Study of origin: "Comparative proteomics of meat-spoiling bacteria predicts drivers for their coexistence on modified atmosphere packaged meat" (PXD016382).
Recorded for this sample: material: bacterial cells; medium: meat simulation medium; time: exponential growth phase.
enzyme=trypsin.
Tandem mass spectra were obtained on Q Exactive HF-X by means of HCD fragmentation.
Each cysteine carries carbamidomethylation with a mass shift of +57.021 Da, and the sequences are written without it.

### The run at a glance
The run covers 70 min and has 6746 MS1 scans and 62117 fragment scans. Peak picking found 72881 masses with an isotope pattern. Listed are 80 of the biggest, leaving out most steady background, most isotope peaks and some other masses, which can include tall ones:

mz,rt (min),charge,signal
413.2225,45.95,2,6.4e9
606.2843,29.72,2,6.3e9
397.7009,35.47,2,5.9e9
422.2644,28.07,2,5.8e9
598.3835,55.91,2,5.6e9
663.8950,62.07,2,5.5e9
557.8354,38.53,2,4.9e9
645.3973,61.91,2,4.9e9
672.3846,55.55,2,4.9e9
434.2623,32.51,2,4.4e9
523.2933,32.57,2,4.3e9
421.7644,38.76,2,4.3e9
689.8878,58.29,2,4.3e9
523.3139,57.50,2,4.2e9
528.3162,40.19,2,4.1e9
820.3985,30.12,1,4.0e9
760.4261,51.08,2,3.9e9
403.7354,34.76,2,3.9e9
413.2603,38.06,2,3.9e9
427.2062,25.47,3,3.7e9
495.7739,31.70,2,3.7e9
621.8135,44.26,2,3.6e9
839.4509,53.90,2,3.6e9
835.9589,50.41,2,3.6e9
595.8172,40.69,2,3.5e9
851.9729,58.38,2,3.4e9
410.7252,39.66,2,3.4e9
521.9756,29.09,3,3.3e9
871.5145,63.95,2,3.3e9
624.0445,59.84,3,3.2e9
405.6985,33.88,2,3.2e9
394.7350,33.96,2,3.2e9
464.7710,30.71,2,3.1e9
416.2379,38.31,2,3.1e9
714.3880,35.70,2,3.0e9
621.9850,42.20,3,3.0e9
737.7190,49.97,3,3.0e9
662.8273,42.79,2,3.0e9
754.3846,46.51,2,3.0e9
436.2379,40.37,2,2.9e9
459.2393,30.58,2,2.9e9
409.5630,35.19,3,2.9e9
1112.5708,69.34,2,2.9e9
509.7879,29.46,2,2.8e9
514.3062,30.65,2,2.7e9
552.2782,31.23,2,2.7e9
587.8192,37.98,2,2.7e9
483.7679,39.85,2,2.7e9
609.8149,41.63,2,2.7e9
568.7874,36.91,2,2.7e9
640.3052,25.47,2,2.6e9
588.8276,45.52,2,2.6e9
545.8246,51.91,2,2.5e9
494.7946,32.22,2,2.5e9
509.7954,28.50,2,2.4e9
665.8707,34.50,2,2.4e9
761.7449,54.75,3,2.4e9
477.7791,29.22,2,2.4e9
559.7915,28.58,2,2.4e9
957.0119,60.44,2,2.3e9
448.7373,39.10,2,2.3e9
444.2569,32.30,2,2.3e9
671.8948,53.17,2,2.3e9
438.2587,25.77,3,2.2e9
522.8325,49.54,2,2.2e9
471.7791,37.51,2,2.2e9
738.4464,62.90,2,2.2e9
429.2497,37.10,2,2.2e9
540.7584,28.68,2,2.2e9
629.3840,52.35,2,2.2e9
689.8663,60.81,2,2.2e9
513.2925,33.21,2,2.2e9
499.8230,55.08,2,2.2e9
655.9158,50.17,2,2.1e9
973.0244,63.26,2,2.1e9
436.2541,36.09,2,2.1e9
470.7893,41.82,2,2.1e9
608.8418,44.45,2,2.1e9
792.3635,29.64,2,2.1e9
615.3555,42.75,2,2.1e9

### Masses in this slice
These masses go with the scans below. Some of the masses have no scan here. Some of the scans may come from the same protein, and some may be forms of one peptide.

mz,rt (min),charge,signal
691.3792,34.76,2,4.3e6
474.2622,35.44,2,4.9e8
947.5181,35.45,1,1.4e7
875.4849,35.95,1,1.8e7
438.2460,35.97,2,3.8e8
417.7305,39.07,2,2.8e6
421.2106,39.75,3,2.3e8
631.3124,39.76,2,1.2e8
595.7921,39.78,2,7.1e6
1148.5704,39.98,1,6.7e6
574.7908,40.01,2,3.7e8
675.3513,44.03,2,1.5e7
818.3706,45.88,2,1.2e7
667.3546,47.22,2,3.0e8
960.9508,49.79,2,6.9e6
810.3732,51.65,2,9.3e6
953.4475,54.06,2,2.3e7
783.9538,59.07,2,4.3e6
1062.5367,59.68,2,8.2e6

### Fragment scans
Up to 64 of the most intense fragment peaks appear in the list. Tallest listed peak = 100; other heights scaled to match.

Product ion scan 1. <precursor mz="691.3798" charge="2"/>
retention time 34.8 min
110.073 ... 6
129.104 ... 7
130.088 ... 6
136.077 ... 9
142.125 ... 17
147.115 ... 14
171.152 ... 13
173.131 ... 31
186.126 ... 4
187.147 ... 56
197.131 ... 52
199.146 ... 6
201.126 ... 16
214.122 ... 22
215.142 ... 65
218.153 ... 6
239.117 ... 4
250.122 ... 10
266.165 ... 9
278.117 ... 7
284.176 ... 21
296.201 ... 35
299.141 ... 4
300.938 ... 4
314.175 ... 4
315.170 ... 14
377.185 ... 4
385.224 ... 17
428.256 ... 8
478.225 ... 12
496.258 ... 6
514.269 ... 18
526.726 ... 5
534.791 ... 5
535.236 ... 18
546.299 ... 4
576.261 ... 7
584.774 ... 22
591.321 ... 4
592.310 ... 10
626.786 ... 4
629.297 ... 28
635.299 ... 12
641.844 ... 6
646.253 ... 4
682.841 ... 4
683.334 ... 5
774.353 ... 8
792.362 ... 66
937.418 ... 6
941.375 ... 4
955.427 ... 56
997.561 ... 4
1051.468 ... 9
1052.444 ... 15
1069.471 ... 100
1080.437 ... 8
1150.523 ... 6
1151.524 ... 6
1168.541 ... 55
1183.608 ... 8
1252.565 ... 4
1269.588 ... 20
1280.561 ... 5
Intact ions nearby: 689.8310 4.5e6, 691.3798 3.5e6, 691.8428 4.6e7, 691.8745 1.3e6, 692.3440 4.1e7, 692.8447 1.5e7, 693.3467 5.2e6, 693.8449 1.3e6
Top candidate: VVDAGTHEELLAK, 90%
Source protein: Thiol reductant ABC exporter subunit CydD (cydD, A0A2R7ZYA6)
Assignments: {"y2-NH3": 201.126, "y1": 147.115, "a2": 171.152, "y11^2": 592.310, "y11": 1183.608, "y1-H2O": 129.104, "y12^2": 641.844, "y2": 218.153, "y1-NH3": 130.088, "imm(H)": 110.073, "b2": 199.146, "y10^2": 534.791, "b3": 314.175}
Probably co-isolated: ITVNYYDETHK, charge 2, m/z 691.84; its peaks: b2 215.142, y2 284.176, y3 385.224, b4 428.256, y4 514.269, b5 591.321, y5 629.297, y6 792.362, y7 955.427, y8 1069.471, y9 1168.541, y10 1269.588

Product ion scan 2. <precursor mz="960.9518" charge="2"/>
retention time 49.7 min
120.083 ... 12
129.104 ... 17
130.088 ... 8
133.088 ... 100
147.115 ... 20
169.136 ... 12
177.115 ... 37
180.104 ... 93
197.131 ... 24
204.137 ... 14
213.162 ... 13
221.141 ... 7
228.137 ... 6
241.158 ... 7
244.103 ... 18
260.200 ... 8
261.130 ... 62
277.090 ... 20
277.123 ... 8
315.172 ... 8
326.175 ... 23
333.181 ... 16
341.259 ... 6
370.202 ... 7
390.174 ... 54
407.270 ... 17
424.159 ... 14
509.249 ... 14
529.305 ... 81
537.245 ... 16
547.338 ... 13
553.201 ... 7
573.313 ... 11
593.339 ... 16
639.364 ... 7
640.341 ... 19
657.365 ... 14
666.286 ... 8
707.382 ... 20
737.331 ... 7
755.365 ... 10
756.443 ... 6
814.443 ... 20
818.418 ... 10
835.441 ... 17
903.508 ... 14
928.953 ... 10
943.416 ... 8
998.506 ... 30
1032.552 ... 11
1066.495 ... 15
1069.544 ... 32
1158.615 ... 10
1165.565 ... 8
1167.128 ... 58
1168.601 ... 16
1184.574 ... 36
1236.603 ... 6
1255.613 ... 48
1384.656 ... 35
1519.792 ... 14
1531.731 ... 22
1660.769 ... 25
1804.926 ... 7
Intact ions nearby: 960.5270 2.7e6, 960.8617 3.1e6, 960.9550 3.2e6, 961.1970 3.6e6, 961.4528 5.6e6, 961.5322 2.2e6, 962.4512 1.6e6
Top candidate: LM(+15.99)EFEADAYQNGEFIK, 99%
Source protein: Alkyl hydroperoxide reductase C (ahpC, A0A2R8A3S0)
Assignments: {"b2": 261.130, "b3": 390.174, "y11": 1255.613, "y10": 1184.574, "y12": 1384.656, "y9": 1069.544, "y8": 998.506, "y14": 1660.769, "b2-CH4SO": 197.131, "b3-CH4SO": 326.175, "y13": 1531.731, "y6": 707.382, "y1": 147.115, "y7": 835.441, "y3": 407.270, "y1-H2O": 129.104, "b4": 537.245, "y5": 593.339, "internal M(+15.99)EF": 424.159, "a4": 509.249, "imm(F)": 120.083, "parent-CH4SO^2": 928.953, "y7-NH3": 818.418, "y2": 260.200, "y1-NH3": 130.088, "b5": 666.286, "internal M(+15.99)EFE": 553.201, "b6": 737.331}

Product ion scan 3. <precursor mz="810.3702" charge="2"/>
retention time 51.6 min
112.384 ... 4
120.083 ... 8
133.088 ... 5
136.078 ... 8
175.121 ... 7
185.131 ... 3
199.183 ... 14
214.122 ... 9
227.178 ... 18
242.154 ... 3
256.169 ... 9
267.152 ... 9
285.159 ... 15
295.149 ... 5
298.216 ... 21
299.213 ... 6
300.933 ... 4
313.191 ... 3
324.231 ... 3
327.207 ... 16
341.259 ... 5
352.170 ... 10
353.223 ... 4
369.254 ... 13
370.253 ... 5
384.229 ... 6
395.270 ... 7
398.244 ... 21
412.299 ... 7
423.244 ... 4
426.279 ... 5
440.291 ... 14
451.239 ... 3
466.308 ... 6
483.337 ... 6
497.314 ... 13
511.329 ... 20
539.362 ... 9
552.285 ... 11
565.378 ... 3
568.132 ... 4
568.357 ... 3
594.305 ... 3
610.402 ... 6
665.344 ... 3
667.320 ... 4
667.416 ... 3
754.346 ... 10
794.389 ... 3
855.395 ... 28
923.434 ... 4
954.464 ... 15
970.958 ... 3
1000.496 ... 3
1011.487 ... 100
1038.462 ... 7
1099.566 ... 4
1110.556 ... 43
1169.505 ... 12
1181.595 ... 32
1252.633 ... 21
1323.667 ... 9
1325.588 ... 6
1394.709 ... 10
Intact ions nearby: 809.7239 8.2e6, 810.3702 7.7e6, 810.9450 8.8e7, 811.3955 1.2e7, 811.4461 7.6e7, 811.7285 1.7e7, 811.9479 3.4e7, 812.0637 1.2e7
Top candidate: FFGVMDEEAGQAYR, 90%
Source protein: Alkyl hydroperoxide reductase C (ahpC, A0A2R8A3S0)
Assignments: {"y10": 1169.505, "b3": 352.170, "a2": 267.152, "imm(F)": 120.083, "imm(Y)": 136.078, "y1": 175.121, "y9": 1038.462, "y12": 1325.588, "b2": 295.149, "a4": 423.244, "y8": 923.434, "b4": 451.239, "y6": 665.344, "y5": 594.305, "y7": 794.389}
Probably co-isolated: LLAAAAVGVTSDTFER, charge 2, m/z 810.95; its peaks: b2 227.178, b3 298.216, b4 369.254, b5 440.291, b6 511.329, y4 552.285, b7 610.402, y6 754.346, y7 855.395, y8 954.464, y9 1011.487, y10 1110.556, y11 1181.595, y12 1252.633, y13 1323.667, y14 1394.709

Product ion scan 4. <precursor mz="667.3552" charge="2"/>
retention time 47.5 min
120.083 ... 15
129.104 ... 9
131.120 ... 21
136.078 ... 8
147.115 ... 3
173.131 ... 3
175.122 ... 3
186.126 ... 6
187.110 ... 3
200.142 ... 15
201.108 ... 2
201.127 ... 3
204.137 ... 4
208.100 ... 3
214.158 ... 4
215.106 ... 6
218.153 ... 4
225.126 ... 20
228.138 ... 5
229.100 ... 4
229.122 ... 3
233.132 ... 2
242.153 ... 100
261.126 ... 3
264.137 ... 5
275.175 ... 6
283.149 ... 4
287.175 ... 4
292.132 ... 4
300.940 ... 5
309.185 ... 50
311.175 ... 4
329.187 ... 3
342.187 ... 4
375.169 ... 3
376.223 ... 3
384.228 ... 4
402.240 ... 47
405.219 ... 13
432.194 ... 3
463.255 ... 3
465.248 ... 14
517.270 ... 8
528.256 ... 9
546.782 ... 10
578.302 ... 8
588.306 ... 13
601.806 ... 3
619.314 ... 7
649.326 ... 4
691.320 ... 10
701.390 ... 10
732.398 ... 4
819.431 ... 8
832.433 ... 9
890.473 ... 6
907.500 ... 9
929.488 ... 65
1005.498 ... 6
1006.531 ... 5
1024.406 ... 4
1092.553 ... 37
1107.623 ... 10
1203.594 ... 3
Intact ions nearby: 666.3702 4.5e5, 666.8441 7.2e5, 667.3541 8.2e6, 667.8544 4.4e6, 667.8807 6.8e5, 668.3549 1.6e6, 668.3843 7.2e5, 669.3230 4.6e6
Top candidate: IQYPMIADPTGK, 99%
Source protein: Alkyl hydroperoxide reductase C (ahpC, A0A2R8A3S0)
Assignments: {"b2": 242.153, "y9": 929.488, "y4": 402.240, "y10": 1092.553, "b2-NH3": 225.126, "y9^2": 465.248, "b3": 405.219, "y6": 588.306, "y7": 701.390, "y10^2": 546.782, "internal PMIAD": 528.256, "y1-H2O": 129.104, "y8": 832.433, "imm(Y)": 136.078, "y5": 517.270, "y2-H2O": 186.126, "internal QY-CO": 264.137, "y4-H2O": 384.228, "a2": 214.158, "y3-H2O": 287.175, "internal QY": 292.132, "internal PMI": 342.187, "y2": 204.137, "y1": 147.115, "y11-NH3": 1203.594, "y2-NH3": 187.110, "internal YP": 261.126, "y11-H2O^2": 601.806, "internal YP-CO": 233.132}
Probably co-isolated: VDLDASISEVER, charge 2, m/z 666.84; its peaks: y1 175.122, b2 215.106, y5 619.314, y6 732.398, y7 819.431, y8 890.473, y9 1005.498

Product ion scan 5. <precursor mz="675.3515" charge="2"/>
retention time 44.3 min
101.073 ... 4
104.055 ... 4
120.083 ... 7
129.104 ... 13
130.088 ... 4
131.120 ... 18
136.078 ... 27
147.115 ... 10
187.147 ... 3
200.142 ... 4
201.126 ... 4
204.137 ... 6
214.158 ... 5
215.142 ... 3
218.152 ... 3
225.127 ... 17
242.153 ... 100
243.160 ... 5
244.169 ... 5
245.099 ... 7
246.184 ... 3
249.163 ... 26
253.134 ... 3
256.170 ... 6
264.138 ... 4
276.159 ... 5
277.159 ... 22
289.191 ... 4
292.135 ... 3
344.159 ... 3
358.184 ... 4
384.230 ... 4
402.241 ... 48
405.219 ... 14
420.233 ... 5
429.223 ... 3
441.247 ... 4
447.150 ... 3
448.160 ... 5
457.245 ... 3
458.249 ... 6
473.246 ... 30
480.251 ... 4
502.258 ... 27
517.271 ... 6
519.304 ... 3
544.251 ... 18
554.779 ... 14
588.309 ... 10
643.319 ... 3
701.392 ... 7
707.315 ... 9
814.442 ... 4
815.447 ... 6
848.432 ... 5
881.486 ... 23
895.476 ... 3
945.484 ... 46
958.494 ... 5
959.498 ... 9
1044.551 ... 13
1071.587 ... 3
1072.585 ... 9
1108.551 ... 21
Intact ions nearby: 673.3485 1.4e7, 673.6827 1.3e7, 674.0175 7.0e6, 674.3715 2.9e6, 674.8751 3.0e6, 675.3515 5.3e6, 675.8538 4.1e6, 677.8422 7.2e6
Compared with scan 4, this peptide measures about 15.99 Da heavier. Recurring here: scan 4's b2, b3, y1, y2, y4, y5, y6 and y7. Moved by the same mass, divided by the ion's charge: scan 4's y8 to 848.432, y9 to 945.484, y9^2 to 473.246, y10 to 1108.551, y10^2 to 554.779.
Top candidate: IQYPM(+15.99)IADPTGK, 99%
Source protein: Alkyl hydroperoxide reductase C (ahpC, A0A2R8A3S0)
Assignments: {"b2": 242.153, "y4": 402.241, "y9": 945.484, "y9^2": 473.246, "imm(Y)": 136.078, "y9-CH4SO": 881.486, "y10": 1108.551, "internal PM(+15.99)IAD": 544.251, "b2-NH3": 225.127, "y10^2": 554.779, "b3": 405.219, "y1-H2O": 129.104, "y10-CH4SO": 1044.551, "y1": 147.115, "y6": 588.309, "internal PM(+15.99)": 245.099, "y7": 701.392, "y5": 517.271, "y2": 204.137, "y8": 848.432, "a2": 214.158, "y1-NH3": 130.088, "y9-CH4SO^2": 441.247, "imm(M)": 104.055, "imm(Q)": 101.073, "internal QY-CO": 264.138, "y4-H2O": 384.230, "internal PM(+15.99)I": 358.184, "internal QY": 292.135, "internal PM(+15.99)IA": 429.223}
Probably co-isolated: YLLSQQIPEEK, charge 2, m/z 674.37; its peaks: y2 276.159, b2 277.159, y4 502.258, y8 958.494, y9 1071.587, b9 1072.585

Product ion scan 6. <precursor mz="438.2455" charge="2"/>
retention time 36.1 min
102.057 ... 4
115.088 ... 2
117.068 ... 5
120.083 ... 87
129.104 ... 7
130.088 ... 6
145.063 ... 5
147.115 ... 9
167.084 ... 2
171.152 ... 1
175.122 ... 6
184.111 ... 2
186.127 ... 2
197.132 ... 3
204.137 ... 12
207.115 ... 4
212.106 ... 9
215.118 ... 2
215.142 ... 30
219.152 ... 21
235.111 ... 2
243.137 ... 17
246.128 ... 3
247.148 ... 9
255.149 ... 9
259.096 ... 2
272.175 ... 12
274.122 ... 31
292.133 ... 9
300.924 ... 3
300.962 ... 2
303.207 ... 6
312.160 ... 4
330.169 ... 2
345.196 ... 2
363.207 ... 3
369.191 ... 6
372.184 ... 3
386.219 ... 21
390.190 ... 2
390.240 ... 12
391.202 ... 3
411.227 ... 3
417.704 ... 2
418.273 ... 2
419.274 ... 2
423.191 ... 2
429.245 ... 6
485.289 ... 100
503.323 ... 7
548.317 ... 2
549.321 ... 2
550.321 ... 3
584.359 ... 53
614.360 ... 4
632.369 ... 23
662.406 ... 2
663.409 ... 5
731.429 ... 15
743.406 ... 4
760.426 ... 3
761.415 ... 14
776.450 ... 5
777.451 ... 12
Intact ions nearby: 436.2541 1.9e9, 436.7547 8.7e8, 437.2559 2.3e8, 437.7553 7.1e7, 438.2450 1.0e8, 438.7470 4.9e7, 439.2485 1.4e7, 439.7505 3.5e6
Top candidate: GSFVVNPR, 99%
Source protein: Alkyl hydroperoxide reductase C (ahpC, A0A2R8A3S0)
Assignments: {"y4": 485.289, "imm(F)": 120.083, "y5": 584.359, "b3-H2O": 274.122, "internal FV-CO": 219.152, "y3": 386.219, "y6": 731.429, "y2": 272.175, "internal NP": 212.106, "y2-NH3": 255.149, "internal FV": 247.148, "b3": 292.133, "parent-H2O^2": 429.245, "y1": 175.122, "y3-NH3": 369.191, "b2": 145.063, "a2": 117.068, "internal SF-CO": 207.115, "b4": 391.202, "a4": 363.207, "internal NP-CO": 184.111, "internal SF": 235.111}
Probably co-isolated: LEEISVGK, charge 2, m/z 437.75; its peaks: y1 147.115, y2 204.137, b2 243.137, y3 303.207, b3 372.184, y4 390.240, y5 503.323, y6 632.369, y7 761.415

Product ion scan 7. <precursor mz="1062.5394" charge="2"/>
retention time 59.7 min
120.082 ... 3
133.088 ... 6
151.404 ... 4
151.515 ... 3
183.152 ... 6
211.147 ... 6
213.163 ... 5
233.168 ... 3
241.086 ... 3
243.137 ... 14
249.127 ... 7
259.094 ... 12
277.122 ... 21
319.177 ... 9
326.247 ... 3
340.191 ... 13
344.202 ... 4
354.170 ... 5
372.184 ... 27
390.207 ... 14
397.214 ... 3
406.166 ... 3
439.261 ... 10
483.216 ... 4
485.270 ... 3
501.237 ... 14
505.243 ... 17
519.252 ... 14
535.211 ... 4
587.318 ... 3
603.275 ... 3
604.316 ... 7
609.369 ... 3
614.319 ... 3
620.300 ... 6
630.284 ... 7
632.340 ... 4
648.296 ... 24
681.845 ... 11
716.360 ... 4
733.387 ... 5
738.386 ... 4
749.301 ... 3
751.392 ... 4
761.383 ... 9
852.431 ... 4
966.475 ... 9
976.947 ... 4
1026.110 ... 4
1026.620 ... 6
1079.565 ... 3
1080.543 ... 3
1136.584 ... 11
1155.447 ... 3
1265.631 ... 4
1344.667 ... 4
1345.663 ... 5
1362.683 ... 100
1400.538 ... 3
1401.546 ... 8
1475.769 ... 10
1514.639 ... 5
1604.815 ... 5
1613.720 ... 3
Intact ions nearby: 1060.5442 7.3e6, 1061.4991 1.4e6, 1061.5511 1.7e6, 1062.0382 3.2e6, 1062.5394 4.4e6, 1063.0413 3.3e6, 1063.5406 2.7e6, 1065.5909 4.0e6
Top candidate: EFIEELPEGLNTFVGESGR via the M+1 peak, 99%
Source protein: Thiol reductant ABC exporter subunit CydD (cydD, A0A2R7ZYA6)
Assignments: {"y13": 1362.683, "internal IEE": 372.184, "b5": 648.296, "b2": 277.122, "y5": 505.243, "b4": 519.252, "b4-H2O": 501.237, "internal IE": 243.137, "b3": 390.207, "internal ELP": 340.191, "internal EE": 259.094, "y13^2": 681.845, "y11": 1136.584, "y14": 1475.769, "y9": 966.475, "y3": 319.177, "b6": 761.383, "y6": 604.316, "b5-H2O": 630.284, "a2": 249.127, "internal LP-CO": 183.152, "a5": 620.300, "internal LP": 211.147, "internal IEE-H2O": 354.170, "y15": 1604.815, "y13-NH3": 1345.663, "a6": 733.387, "y8": 852.431, "y14^2": 738.386, "y13-H2O": 1344.667, "y12": 1265.631, "internal IEEL": 485.270, "internal LPEG": 397.214, "imm(F)": 120.082, "y10": 1079.565, "internal EE-H2O": 241.086}

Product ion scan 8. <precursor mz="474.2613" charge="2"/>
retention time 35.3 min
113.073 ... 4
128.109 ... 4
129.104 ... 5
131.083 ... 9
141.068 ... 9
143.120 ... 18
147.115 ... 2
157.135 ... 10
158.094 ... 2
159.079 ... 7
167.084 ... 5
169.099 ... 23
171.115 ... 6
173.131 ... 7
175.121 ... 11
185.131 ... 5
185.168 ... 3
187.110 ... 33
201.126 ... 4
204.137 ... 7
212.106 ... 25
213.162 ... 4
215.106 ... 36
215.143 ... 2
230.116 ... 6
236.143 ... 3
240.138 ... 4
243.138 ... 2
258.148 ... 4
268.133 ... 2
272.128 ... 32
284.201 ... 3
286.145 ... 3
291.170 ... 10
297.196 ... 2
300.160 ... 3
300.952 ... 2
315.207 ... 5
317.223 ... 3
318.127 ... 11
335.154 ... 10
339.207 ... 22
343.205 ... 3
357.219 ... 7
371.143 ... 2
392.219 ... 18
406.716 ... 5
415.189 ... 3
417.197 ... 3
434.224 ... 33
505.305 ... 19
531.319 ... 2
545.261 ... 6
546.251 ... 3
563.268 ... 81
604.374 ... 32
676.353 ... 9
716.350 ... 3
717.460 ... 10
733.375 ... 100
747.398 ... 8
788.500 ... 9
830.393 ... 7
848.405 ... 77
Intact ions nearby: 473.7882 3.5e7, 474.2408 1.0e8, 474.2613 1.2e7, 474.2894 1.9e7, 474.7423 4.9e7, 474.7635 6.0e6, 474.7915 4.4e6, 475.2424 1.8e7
Top candidate: VTTDDVLGK, 90%
Source protein: Alkyl hydroperoxide reductase C (ahpC, A0A2R8A3S0)
Assignments: {"y2-NH3": 187.110, "y7": 747.398, "y2": 204.137, "a2": 173.131, "y1-H2O": 129.104, "b2": 201.126, "y3": 317.223, "y1": 147.115, "y5": 531.319}
Probably co-isolated: VDGLEVCR, charge 2, m/z 474.24; its peaks: y1 175.121, b2 215.106, b3 272.128, y2 335.154, y3 434.224, y4 563.268, y5 676.353, y6 733.375, y7 848.405

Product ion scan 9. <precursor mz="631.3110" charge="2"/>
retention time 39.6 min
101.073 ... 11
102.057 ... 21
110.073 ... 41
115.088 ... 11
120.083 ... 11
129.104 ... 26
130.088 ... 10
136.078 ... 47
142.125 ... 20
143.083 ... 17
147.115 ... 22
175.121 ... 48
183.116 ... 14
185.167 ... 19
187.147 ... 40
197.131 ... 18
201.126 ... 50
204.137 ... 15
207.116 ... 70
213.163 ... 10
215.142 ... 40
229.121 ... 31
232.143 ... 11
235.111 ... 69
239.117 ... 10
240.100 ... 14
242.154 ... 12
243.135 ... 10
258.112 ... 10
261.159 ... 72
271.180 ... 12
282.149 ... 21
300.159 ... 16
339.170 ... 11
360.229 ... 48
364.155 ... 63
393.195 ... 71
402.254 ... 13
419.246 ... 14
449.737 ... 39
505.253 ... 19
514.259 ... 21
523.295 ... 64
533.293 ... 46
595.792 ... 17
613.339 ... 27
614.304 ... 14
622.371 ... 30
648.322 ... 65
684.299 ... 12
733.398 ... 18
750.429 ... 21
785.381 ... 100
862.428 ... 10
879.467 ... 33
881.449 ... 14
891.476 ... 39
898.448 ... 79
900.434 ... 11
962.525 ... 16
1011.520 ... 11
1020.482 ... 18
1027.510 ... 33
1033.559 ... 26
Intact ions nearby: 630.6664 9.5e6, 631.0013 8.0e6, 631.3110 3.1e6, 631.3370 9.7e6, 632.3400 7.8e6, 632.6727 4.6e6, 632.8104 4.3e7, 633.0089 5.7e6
Top candidate: AYEIHDMGIGR, 99%
Source protein: Alkyl hydroperoxide reductase C (ahpC, A0A2R8A3S0)
Assignments: {"y7": 785.381, "y7^2": 393.195, "a2": 207.116, "b2": 235.111, "y6": 648.322, "b3": 364.155, "y1": 175.121, "imm(Y)": 136.078, "y5": 533.293, "imm(H)": 110.073, "y8^2": 449.737, "y9": 1027.510, "y9^2": 514.259, "imm(E)": 102.057, "y9-H2O^2": 505.253, "y10^2": 595.792, "b5": 614.304, "y8-NH3": 881.449, "y4": 402.254, "y2": 232.143, "internal EI": 243.135}
Probably co-isolated: LTTTHTNEIEQVYVGGK, charge 3, m/z 630.67; its peaks: y1 147.115, y2 204.137, b2 215.142, y3 261.159, y4 360.229, y5 523.295, y7 750.429, y8 879.467, b9 1011.520

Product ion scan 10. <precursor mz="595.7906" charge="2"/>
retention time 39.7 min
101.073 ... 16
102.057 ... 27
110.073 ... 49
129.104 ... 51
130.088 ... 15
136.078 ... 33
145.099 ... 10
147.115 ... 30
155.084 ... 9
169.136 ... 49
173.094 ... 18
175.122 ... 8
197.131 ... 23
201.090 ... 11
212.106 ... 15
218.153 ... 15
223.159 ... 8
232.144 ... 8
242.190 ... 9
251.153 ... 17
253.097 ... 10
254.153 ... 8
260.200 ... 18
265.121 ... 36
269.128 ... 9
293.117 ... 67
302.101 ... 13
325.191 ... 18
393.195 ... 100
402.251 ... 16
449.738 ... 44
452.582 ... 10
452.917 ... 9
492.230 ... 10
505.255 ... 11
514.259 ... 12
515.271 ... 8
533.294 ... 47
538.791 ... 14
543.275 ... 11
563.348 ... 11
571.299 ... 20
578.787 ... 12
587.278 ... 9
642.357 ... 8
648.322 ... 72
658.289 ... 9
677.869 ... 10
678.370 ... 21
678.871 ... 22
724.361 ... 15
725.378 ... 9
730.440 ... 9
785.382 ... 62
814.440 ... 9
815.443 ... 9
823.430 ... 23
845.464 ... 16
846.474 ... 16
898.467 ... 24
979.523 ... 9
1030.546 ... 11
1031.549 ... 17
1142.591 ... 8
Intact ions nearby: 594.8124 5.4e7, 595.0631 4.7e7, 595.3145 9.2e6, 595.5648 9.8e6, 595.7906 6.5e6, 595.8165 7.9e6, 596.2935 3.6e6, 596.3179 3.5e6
Against scan 9, this peptide measures about 71.04 Da lighter. The two peak together, so the shorter may have broken off the longer in the ion source. Recurring here: scan 9's y2, y4, y5, y6, y7, y7^2, y8^2 and y9^2. Moved by the same mass: scan 9's b3 to 293.117 (b2 here).
Top candidate: YEIHDMGIGR, 99%
Source protein: Alkyl hydroperoxide reductase C (ahpC, A0A2R8A3S0)
Assignments: {"y7^2": 393.195, "y6": 648.322, "b2": 293.117, "y7": 785.382, "imm(H)": 110.073, "y5": 533.294, "y8^2": 449.738, "a2": 265.121, "imm(Y)": 136.078, "imm(E)": 102.057, "y8": 898.467, "internal IH": 251.153, "y4": 402.251, "y9^2": 514.259, "y9-H2O^2": 505.255, "internal HD": 253.097, "b5": 658.289, "parent-NH3^2": 587.278, "y2": 232.144, "internal IH-CO": 223.159, "y1": 175.122}

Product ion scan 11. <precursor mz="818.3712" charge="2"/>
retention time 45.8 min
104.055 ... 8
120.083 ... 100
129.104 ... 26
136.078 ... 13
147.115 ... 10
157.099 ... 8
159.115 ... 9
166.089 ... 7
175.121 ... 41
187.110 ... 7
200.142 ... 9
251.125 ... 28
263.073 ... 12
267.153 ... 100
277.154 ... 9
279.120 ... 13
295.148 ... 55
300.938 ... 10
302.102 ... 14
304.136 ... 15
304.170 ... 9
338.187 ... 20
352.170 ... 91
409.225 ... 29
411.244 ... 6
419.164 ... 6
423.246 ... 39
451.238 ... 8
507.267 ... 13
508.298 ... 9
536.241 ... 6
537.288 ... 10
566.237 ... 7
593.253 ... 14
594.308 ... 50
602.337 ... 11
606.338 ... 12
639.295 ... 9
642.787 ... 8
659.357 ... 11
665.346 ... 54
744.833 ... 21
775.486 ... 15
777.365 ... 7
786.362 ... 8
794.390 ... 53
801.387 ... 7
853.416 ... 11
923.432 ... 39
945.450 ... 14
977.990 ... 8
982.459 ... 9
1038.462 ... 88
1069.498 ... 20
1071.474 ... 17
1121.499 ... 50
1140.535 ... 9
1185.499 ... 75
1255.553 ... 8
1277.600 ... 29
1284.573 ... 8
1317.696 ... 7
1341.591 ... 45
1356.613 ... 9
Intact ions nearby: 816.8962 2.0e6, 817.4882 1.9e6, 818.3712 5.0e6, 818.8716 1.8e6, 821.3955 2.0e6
Compared with scan 3, this peptide measures about 16.00 Da heavier. Shared peaks include scan 3's b3, b4, y1, y5, y6, y7, y8 and y9. Moved by the same mass: that scan's y10 to 1185.499, y12 to 1341.591.
Top candidate: FFGVM(+15.99)DEEAGQAYR, 99%
Source protein: Alkyl hydroperoxide reductase C (ahpC, A0A2R8A3S0)
Assignments: {"imm(F)": 120.083, "a2": 267.153, "b3": 352.170, "y9": 1038.462, "y10": 1185.499, "b2": 295.148, "y6": 665.346, "y7": 794.390, "y10-CH4SO": 1121.499, "y5": 594.308, "y12": 1341.591, "y1": 175.121, "y8": 923.432, "a4": 423.246, "y3": 409.225, "y12-CH4SO": 1277.600, "internal GV-CO": 129.104, "y13^2": 744.833, "y2": 338.187, "internal GVM(+15.99)": 304.136, "y10^2": 593.253, "imm(Y)": 136.078, "internal M(+15.99)D": 263.073, "y4": 537.288, "internal FGV": 304.170, "internal GV": 157.099, "imm(M)": 104.055, "y11^2": 642.787, "b4": 451.238, "y11": 1284.573, "y7-NH3": 777.365, "internal GVM(+15.99)D": 419.164}

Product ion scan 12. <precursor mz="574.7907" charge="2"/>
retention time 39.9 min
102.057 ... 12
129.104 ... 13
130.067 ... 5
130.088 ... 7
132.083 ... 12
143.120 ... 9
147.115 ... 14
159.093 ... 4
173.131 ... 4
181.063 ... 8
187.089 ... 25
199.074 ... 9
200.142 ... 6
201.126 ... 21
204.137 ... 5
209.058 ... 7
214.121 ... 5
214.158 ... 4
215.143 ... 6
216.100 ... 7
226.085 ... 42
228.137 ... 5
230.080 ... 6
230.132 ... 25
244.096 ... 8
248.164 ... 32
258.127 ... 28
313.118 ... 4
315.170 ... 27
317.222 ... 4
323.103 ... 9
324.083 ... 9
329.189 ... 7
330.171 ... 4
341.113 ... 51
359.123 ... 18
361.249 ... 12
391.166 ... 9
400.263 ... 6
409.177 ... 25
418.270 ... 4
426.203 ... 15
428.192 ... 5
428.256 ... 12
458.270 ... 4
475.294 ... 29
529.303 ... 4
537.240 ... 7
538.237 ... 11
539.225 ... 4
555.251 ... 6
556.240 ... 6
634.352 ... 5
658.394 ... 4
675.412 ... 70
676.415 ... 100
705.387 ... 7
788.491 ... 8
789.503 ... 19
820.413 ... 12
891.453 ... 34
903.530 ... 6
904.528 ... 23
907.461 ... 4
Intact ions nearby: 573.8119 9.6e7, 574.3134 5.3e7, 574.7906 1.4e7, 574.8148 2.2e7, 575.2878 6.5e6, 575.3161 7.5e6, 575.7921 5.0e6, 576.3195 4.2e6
Top candidate: AWADATDTIGK, 99%
Source protein: Alkyl hydroperoxide reductase C (ahpC, A0A2R8A3S0)
Assignments: {"y9": 891.453, "b2": 258.127, "a2": 230.132, "y1": 147.115, "y1-H2O": 129.104, "y8": 820.413, "y7": 705.387, "y1-NH3": 130.088, "y4-H2O": 400.263, "y6": 634.352, "y2": 204.137, "y4": 418.270, "imm(W)": 159.093, "y3": 317.222}

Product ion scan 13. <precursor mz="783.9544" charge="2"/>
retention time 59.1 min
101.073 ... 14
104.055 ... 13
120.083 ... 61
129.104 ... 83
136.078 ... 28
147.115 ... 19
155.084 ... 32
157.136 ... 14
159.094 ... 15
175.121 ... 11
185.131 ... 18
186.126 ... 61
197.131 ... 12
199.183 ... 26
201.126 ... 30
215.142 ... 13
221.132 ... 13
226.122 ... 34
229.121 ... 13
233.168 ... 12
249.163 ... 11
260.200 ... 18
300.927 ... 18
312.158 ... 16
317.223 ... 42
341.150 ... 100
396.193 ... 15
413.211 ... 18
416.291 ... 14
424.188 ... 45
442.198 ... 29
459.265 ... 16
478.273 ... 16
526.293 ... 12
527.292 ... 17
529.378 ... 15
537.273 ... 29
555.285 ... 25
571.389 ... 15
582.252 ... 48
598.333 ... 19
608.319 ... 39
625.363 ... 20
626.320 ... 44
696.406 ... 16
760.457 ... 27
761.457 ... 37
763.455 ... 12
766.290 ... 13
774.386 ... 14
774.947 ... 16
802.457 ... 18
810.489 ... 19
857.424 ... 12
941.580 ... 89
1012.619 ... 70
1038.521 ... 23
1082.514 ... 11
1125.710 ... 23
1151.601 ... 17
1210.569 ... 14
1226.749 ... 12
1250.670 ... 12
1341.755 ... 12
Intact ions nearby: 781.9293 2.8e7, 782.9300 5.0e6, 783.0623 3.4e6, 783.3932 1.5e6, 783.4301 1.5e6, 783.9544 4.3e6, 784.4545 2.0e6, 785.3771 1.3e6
Top candidate: PGADTIAPSLDLVGKI, 99%
Source protein: Alkyl hydroperoxide reductase C (ahpC, A0A2R8A3S0)
Assignments: {"b4": 341.150, "y9": 941.580, "y10": 1012.619, "internal GK": 186.126, "b5-H2O": 424.188, "b7": 626.320, "y3": 317.223, "b7-H2O": 608.319, "b3": 226.122, "b2": 155.084, "internal SL": 201.126, "b5": 442.198, "b6-H2O": 537.273, "b6": 555.285, "b11": 1038.521, "y11": 1125.710, "internal PSLDLV": 625.363, "y2": 260.200, "internal PSLD": 413.211, "internal IA": 185.131, "a6": 527.292, "b12": 1151.601, "parent-H2O^2": 774.947, "y5": 529.378, "internal IA-CO": 157.136, "y4": 416.291, "internal LD": 229.121, "internal TI": 215.142, "internal PSLDL": 526.293, "y12": 1226.749, "b13": 1250.670, "internal TI-H2O": 197.131}

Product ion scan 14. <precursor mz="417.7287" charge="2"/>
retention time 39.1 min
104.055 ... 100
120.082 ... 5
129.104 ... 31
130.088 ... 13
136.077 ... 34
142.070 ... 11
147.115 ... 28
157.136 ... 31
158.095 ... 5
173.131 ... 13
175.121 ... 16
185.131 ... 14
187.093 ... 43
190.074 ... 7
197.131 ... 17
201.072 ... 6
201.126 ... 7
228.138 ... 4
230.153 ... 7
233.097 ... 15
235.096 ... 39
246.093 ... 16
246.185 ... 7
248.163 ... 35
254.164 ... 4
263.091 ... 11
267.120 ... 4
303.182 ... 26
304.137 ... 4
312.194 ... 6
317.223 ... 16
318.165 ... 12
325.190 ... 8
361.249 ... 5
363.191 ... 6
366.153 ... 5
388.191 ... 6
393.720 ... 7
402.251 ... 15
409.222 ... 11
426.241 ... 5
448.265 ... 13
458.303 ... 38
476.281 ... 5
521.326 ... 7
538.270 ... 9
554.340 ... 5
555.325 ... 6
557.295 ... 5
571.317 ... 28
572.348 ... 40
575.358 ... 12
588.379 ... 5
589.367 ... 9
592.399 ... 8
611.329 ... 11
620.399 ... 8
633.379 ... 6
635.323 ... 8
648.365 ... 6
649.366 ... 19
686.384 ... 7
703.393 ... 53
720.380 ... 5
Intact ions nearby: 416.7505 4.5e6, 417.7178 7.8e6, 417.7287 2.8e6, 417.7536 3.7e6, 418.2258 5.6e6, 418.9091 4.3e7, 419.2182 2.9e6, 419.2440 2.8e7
Top candidate: MNLIN(+0.98)TK, 99%
Source protein: Alkyl hydroperoxide reductase C (ahpC, A0A2R8A3S0)
Assignments: {"imm(M)": 104.055, "y6": 703.393, "y2": 248.163, "y1-H2O": 129.104, "y1": 147.115, "b2": 246.093, "y1-NH3": 130.088, "parent-NH3^2": 409.222, "y5": 589.367, "y6-NH3": 686.384, "y2-H2O": 230.153, "y3": 363.191, "y4": 476.281}

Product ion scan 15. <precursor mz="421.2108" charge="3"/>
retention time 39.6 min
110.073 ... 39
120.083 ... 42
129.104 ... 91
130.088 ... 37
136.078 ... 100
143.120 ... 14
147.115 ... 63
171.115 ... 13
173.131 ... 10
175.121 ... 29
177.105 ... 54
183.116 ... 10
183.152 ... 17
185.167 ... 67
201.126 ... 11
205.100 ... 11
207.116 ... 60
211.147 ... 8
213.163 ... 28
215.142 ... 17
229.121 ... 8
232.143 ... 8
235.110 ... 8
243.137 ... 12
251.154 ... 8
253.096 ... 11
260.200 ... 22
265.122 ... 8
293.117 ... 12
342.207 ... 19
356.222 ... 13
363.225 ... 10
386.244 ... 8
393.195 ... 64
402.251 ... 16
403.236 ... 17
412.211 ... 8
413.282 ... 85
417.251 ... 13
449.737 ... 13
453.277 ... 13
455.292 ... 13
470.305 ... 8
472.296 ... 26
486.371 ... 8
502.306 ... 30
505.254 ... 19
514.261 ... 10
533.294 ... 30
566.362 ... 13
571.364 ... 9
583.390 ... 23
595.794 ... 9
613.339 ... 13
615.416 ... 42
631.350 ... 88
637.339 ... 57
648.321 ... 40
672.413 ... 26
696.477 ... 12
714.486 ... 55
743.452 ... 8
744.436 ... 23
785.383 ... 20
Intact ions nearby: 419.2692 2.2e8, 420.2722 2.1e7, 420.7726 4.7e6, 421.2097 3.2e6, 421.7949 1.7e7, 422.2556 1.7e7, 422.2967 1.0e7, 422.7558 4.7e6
The same neutral mass as scan 9, in a different charge state and at about the same time. Recurring here: scan 9's y4, y5, y6, y7, y7^2, y8^2, y9^2 and y10^2.
Top candidate: AYEIHDMGIGR, 99%
Source protein: Alkyl hydroperoxide reductase C (ahpC, A0A2R8A3S0)
Assignments: {"imm(Y)": 136.078, "y7^2": 393.195, "a2": 207.116, "y6": 648.321, "imm(H)": 110.073, "y5": 533.294, "y1": 175.121, "y7": 785.383, "y9-H2O^2": 505.254, "y4": 402.251, "y8^2": 449.737, "y9^2": 514.261, "y10^2": 595.794, "y2": 232.143, "b2": 235.110}
Probably co-isolated: KVELLIK, charge 2, m/z 421.79; its peaks: y1 147.115, y2 260.200, b4 470.305, y4 486.371, b5 583.390, y5 615.416, b6 696.477, y6 714.486

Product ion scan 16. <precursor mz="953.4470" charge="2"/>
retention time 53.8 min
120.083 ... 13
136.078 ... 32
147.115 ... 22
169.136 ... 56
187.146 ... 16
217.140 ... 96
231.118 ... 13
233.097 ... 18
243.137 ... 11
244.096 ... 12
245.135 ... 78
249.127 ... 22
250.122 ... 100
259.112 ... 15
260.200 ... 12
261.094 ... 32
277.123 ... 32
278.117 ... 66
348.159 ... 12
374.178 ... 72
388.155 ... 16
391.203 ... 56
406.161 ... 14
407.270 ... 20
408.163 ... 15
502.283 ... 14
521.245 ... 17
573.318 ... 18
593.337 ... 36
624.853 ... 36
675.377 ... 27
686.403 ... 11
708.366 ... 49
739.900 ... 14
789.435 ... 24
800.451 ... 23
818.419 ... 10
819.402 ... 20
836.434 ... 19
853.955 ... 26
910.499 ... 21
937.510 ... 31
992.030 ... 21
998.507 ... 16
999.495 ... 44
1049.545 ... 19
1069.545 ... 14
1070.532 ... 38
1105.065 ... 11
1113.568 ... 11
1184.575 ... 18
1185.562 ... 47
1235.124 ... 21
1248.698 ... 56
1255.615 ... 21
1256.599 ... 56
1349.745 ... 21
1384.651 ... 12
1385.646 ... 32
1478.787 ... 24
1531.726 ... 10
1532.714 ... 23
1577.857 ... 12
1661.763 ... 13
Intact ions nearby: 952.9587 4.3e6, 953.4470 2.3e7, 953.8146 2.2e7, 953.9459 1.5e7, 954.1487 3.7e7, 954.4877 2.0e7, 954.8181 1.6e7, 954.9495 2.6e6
Relative to scan 2, the neutral mass is about 15.01 Da lighter. Shared peaks include scan 2's y1, y2, y3 and y5.
Top candidate: LMEFEADAYQN(+0.98)GEFIK, 99%
Source protein: Alkyl hydroperoxide reductase C (ahpC, A0A2R8A3S0)
Assignments: {"a2": 217.140, "b2": 245.135, "b3": 374.178, "y11": 1256.599, "y6": 708.366, "y10": 1185.562, "y8": 999.495, "y9": 1070.532, "y5": 593.337, "imm(Y)": 136.078, "internal EF": 277.123, "y12": 1385.646, "internal ME": 261.094, "y13": 1532.714, "y1": 147.115, "internal EF-CO": 249.127, "y7-NH3": 819.402, "y3": 407.270, "y7": 836.434, "internal ME-CO": 233.097, "b4": 521.245, "internal EF-H2O": 259.112, "internal MEF": 408.163, "y14": 1661.763, "imm(F)": 120.083, "internal QN(+0.98)": 244.096, "internal FEA": 348.159, "y2": 260.200, "y7-H2O": 818.419}

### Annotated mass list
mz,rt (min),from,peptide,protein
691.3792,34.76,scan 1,VVDAGTHEELLAK,cydD
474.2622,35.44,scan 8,VTTDDVLGK,ahpC
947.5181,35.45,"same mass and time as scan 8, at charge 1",VTTDDVLGK,ahpC
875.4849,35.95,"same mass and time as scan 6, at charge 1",GSFVVNPR,ahpC
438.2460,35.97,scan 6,GSFVVNPR,ahpC
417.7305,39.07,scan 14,MNLIN(+0.98)TK,ahpC
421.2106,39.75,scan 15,AYEIHDMGIGR,ahpC
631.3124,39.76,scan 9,AYEIHDMGIGR,ahpC
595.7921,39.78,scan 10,YEIHDMGIGR,ahpC
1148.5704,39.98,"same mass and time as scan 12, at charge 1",AWADATDTIGK,ahpC
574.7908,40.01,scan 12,AWADATDTIGK,ahpC
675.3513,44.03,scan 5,IQYPM(+15.99)IADPTGK,ahpC
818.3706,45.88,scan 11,FFGVM(+15.99)DEEAGQAYR,ahpC
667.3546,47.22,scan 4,IQYPMIADPTGK,ahpC
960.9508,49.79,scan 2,LM(+15.99)EFEADAYQNGEFIK,ahpC
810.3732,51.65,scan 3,FFGVMDEEAGQAYR,ahpC
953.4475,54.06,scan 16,LMEFEADAYQN(+0.98)GEFIK,ahpC
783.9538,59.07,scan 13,PGADTIAPSLDLVGKI,ahpC
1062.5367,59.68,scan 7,EFIEELPEGLNTFVGESGR via the M+1 peak,cydD

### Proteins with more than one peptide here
- Scans 1 and 7: 2 peptides of Thiol reductant ABC exporter subunit CydD (cydD, A0A2R7ZYA6). These scans cover residues 454-472 and 550-562 of its 580 residues.
- Scans 2, 3, 4, 5, 6, 8, 9, 10, 11, 12, 13, 14, 15 and 16: 10 peptides of Alkyl hydroperoxide reductase C (ahpC, A0A2R8A3S0). These scans cover residues 1-32, 81-103, 107-128, 133-143 and 172-187 of its 187 residues.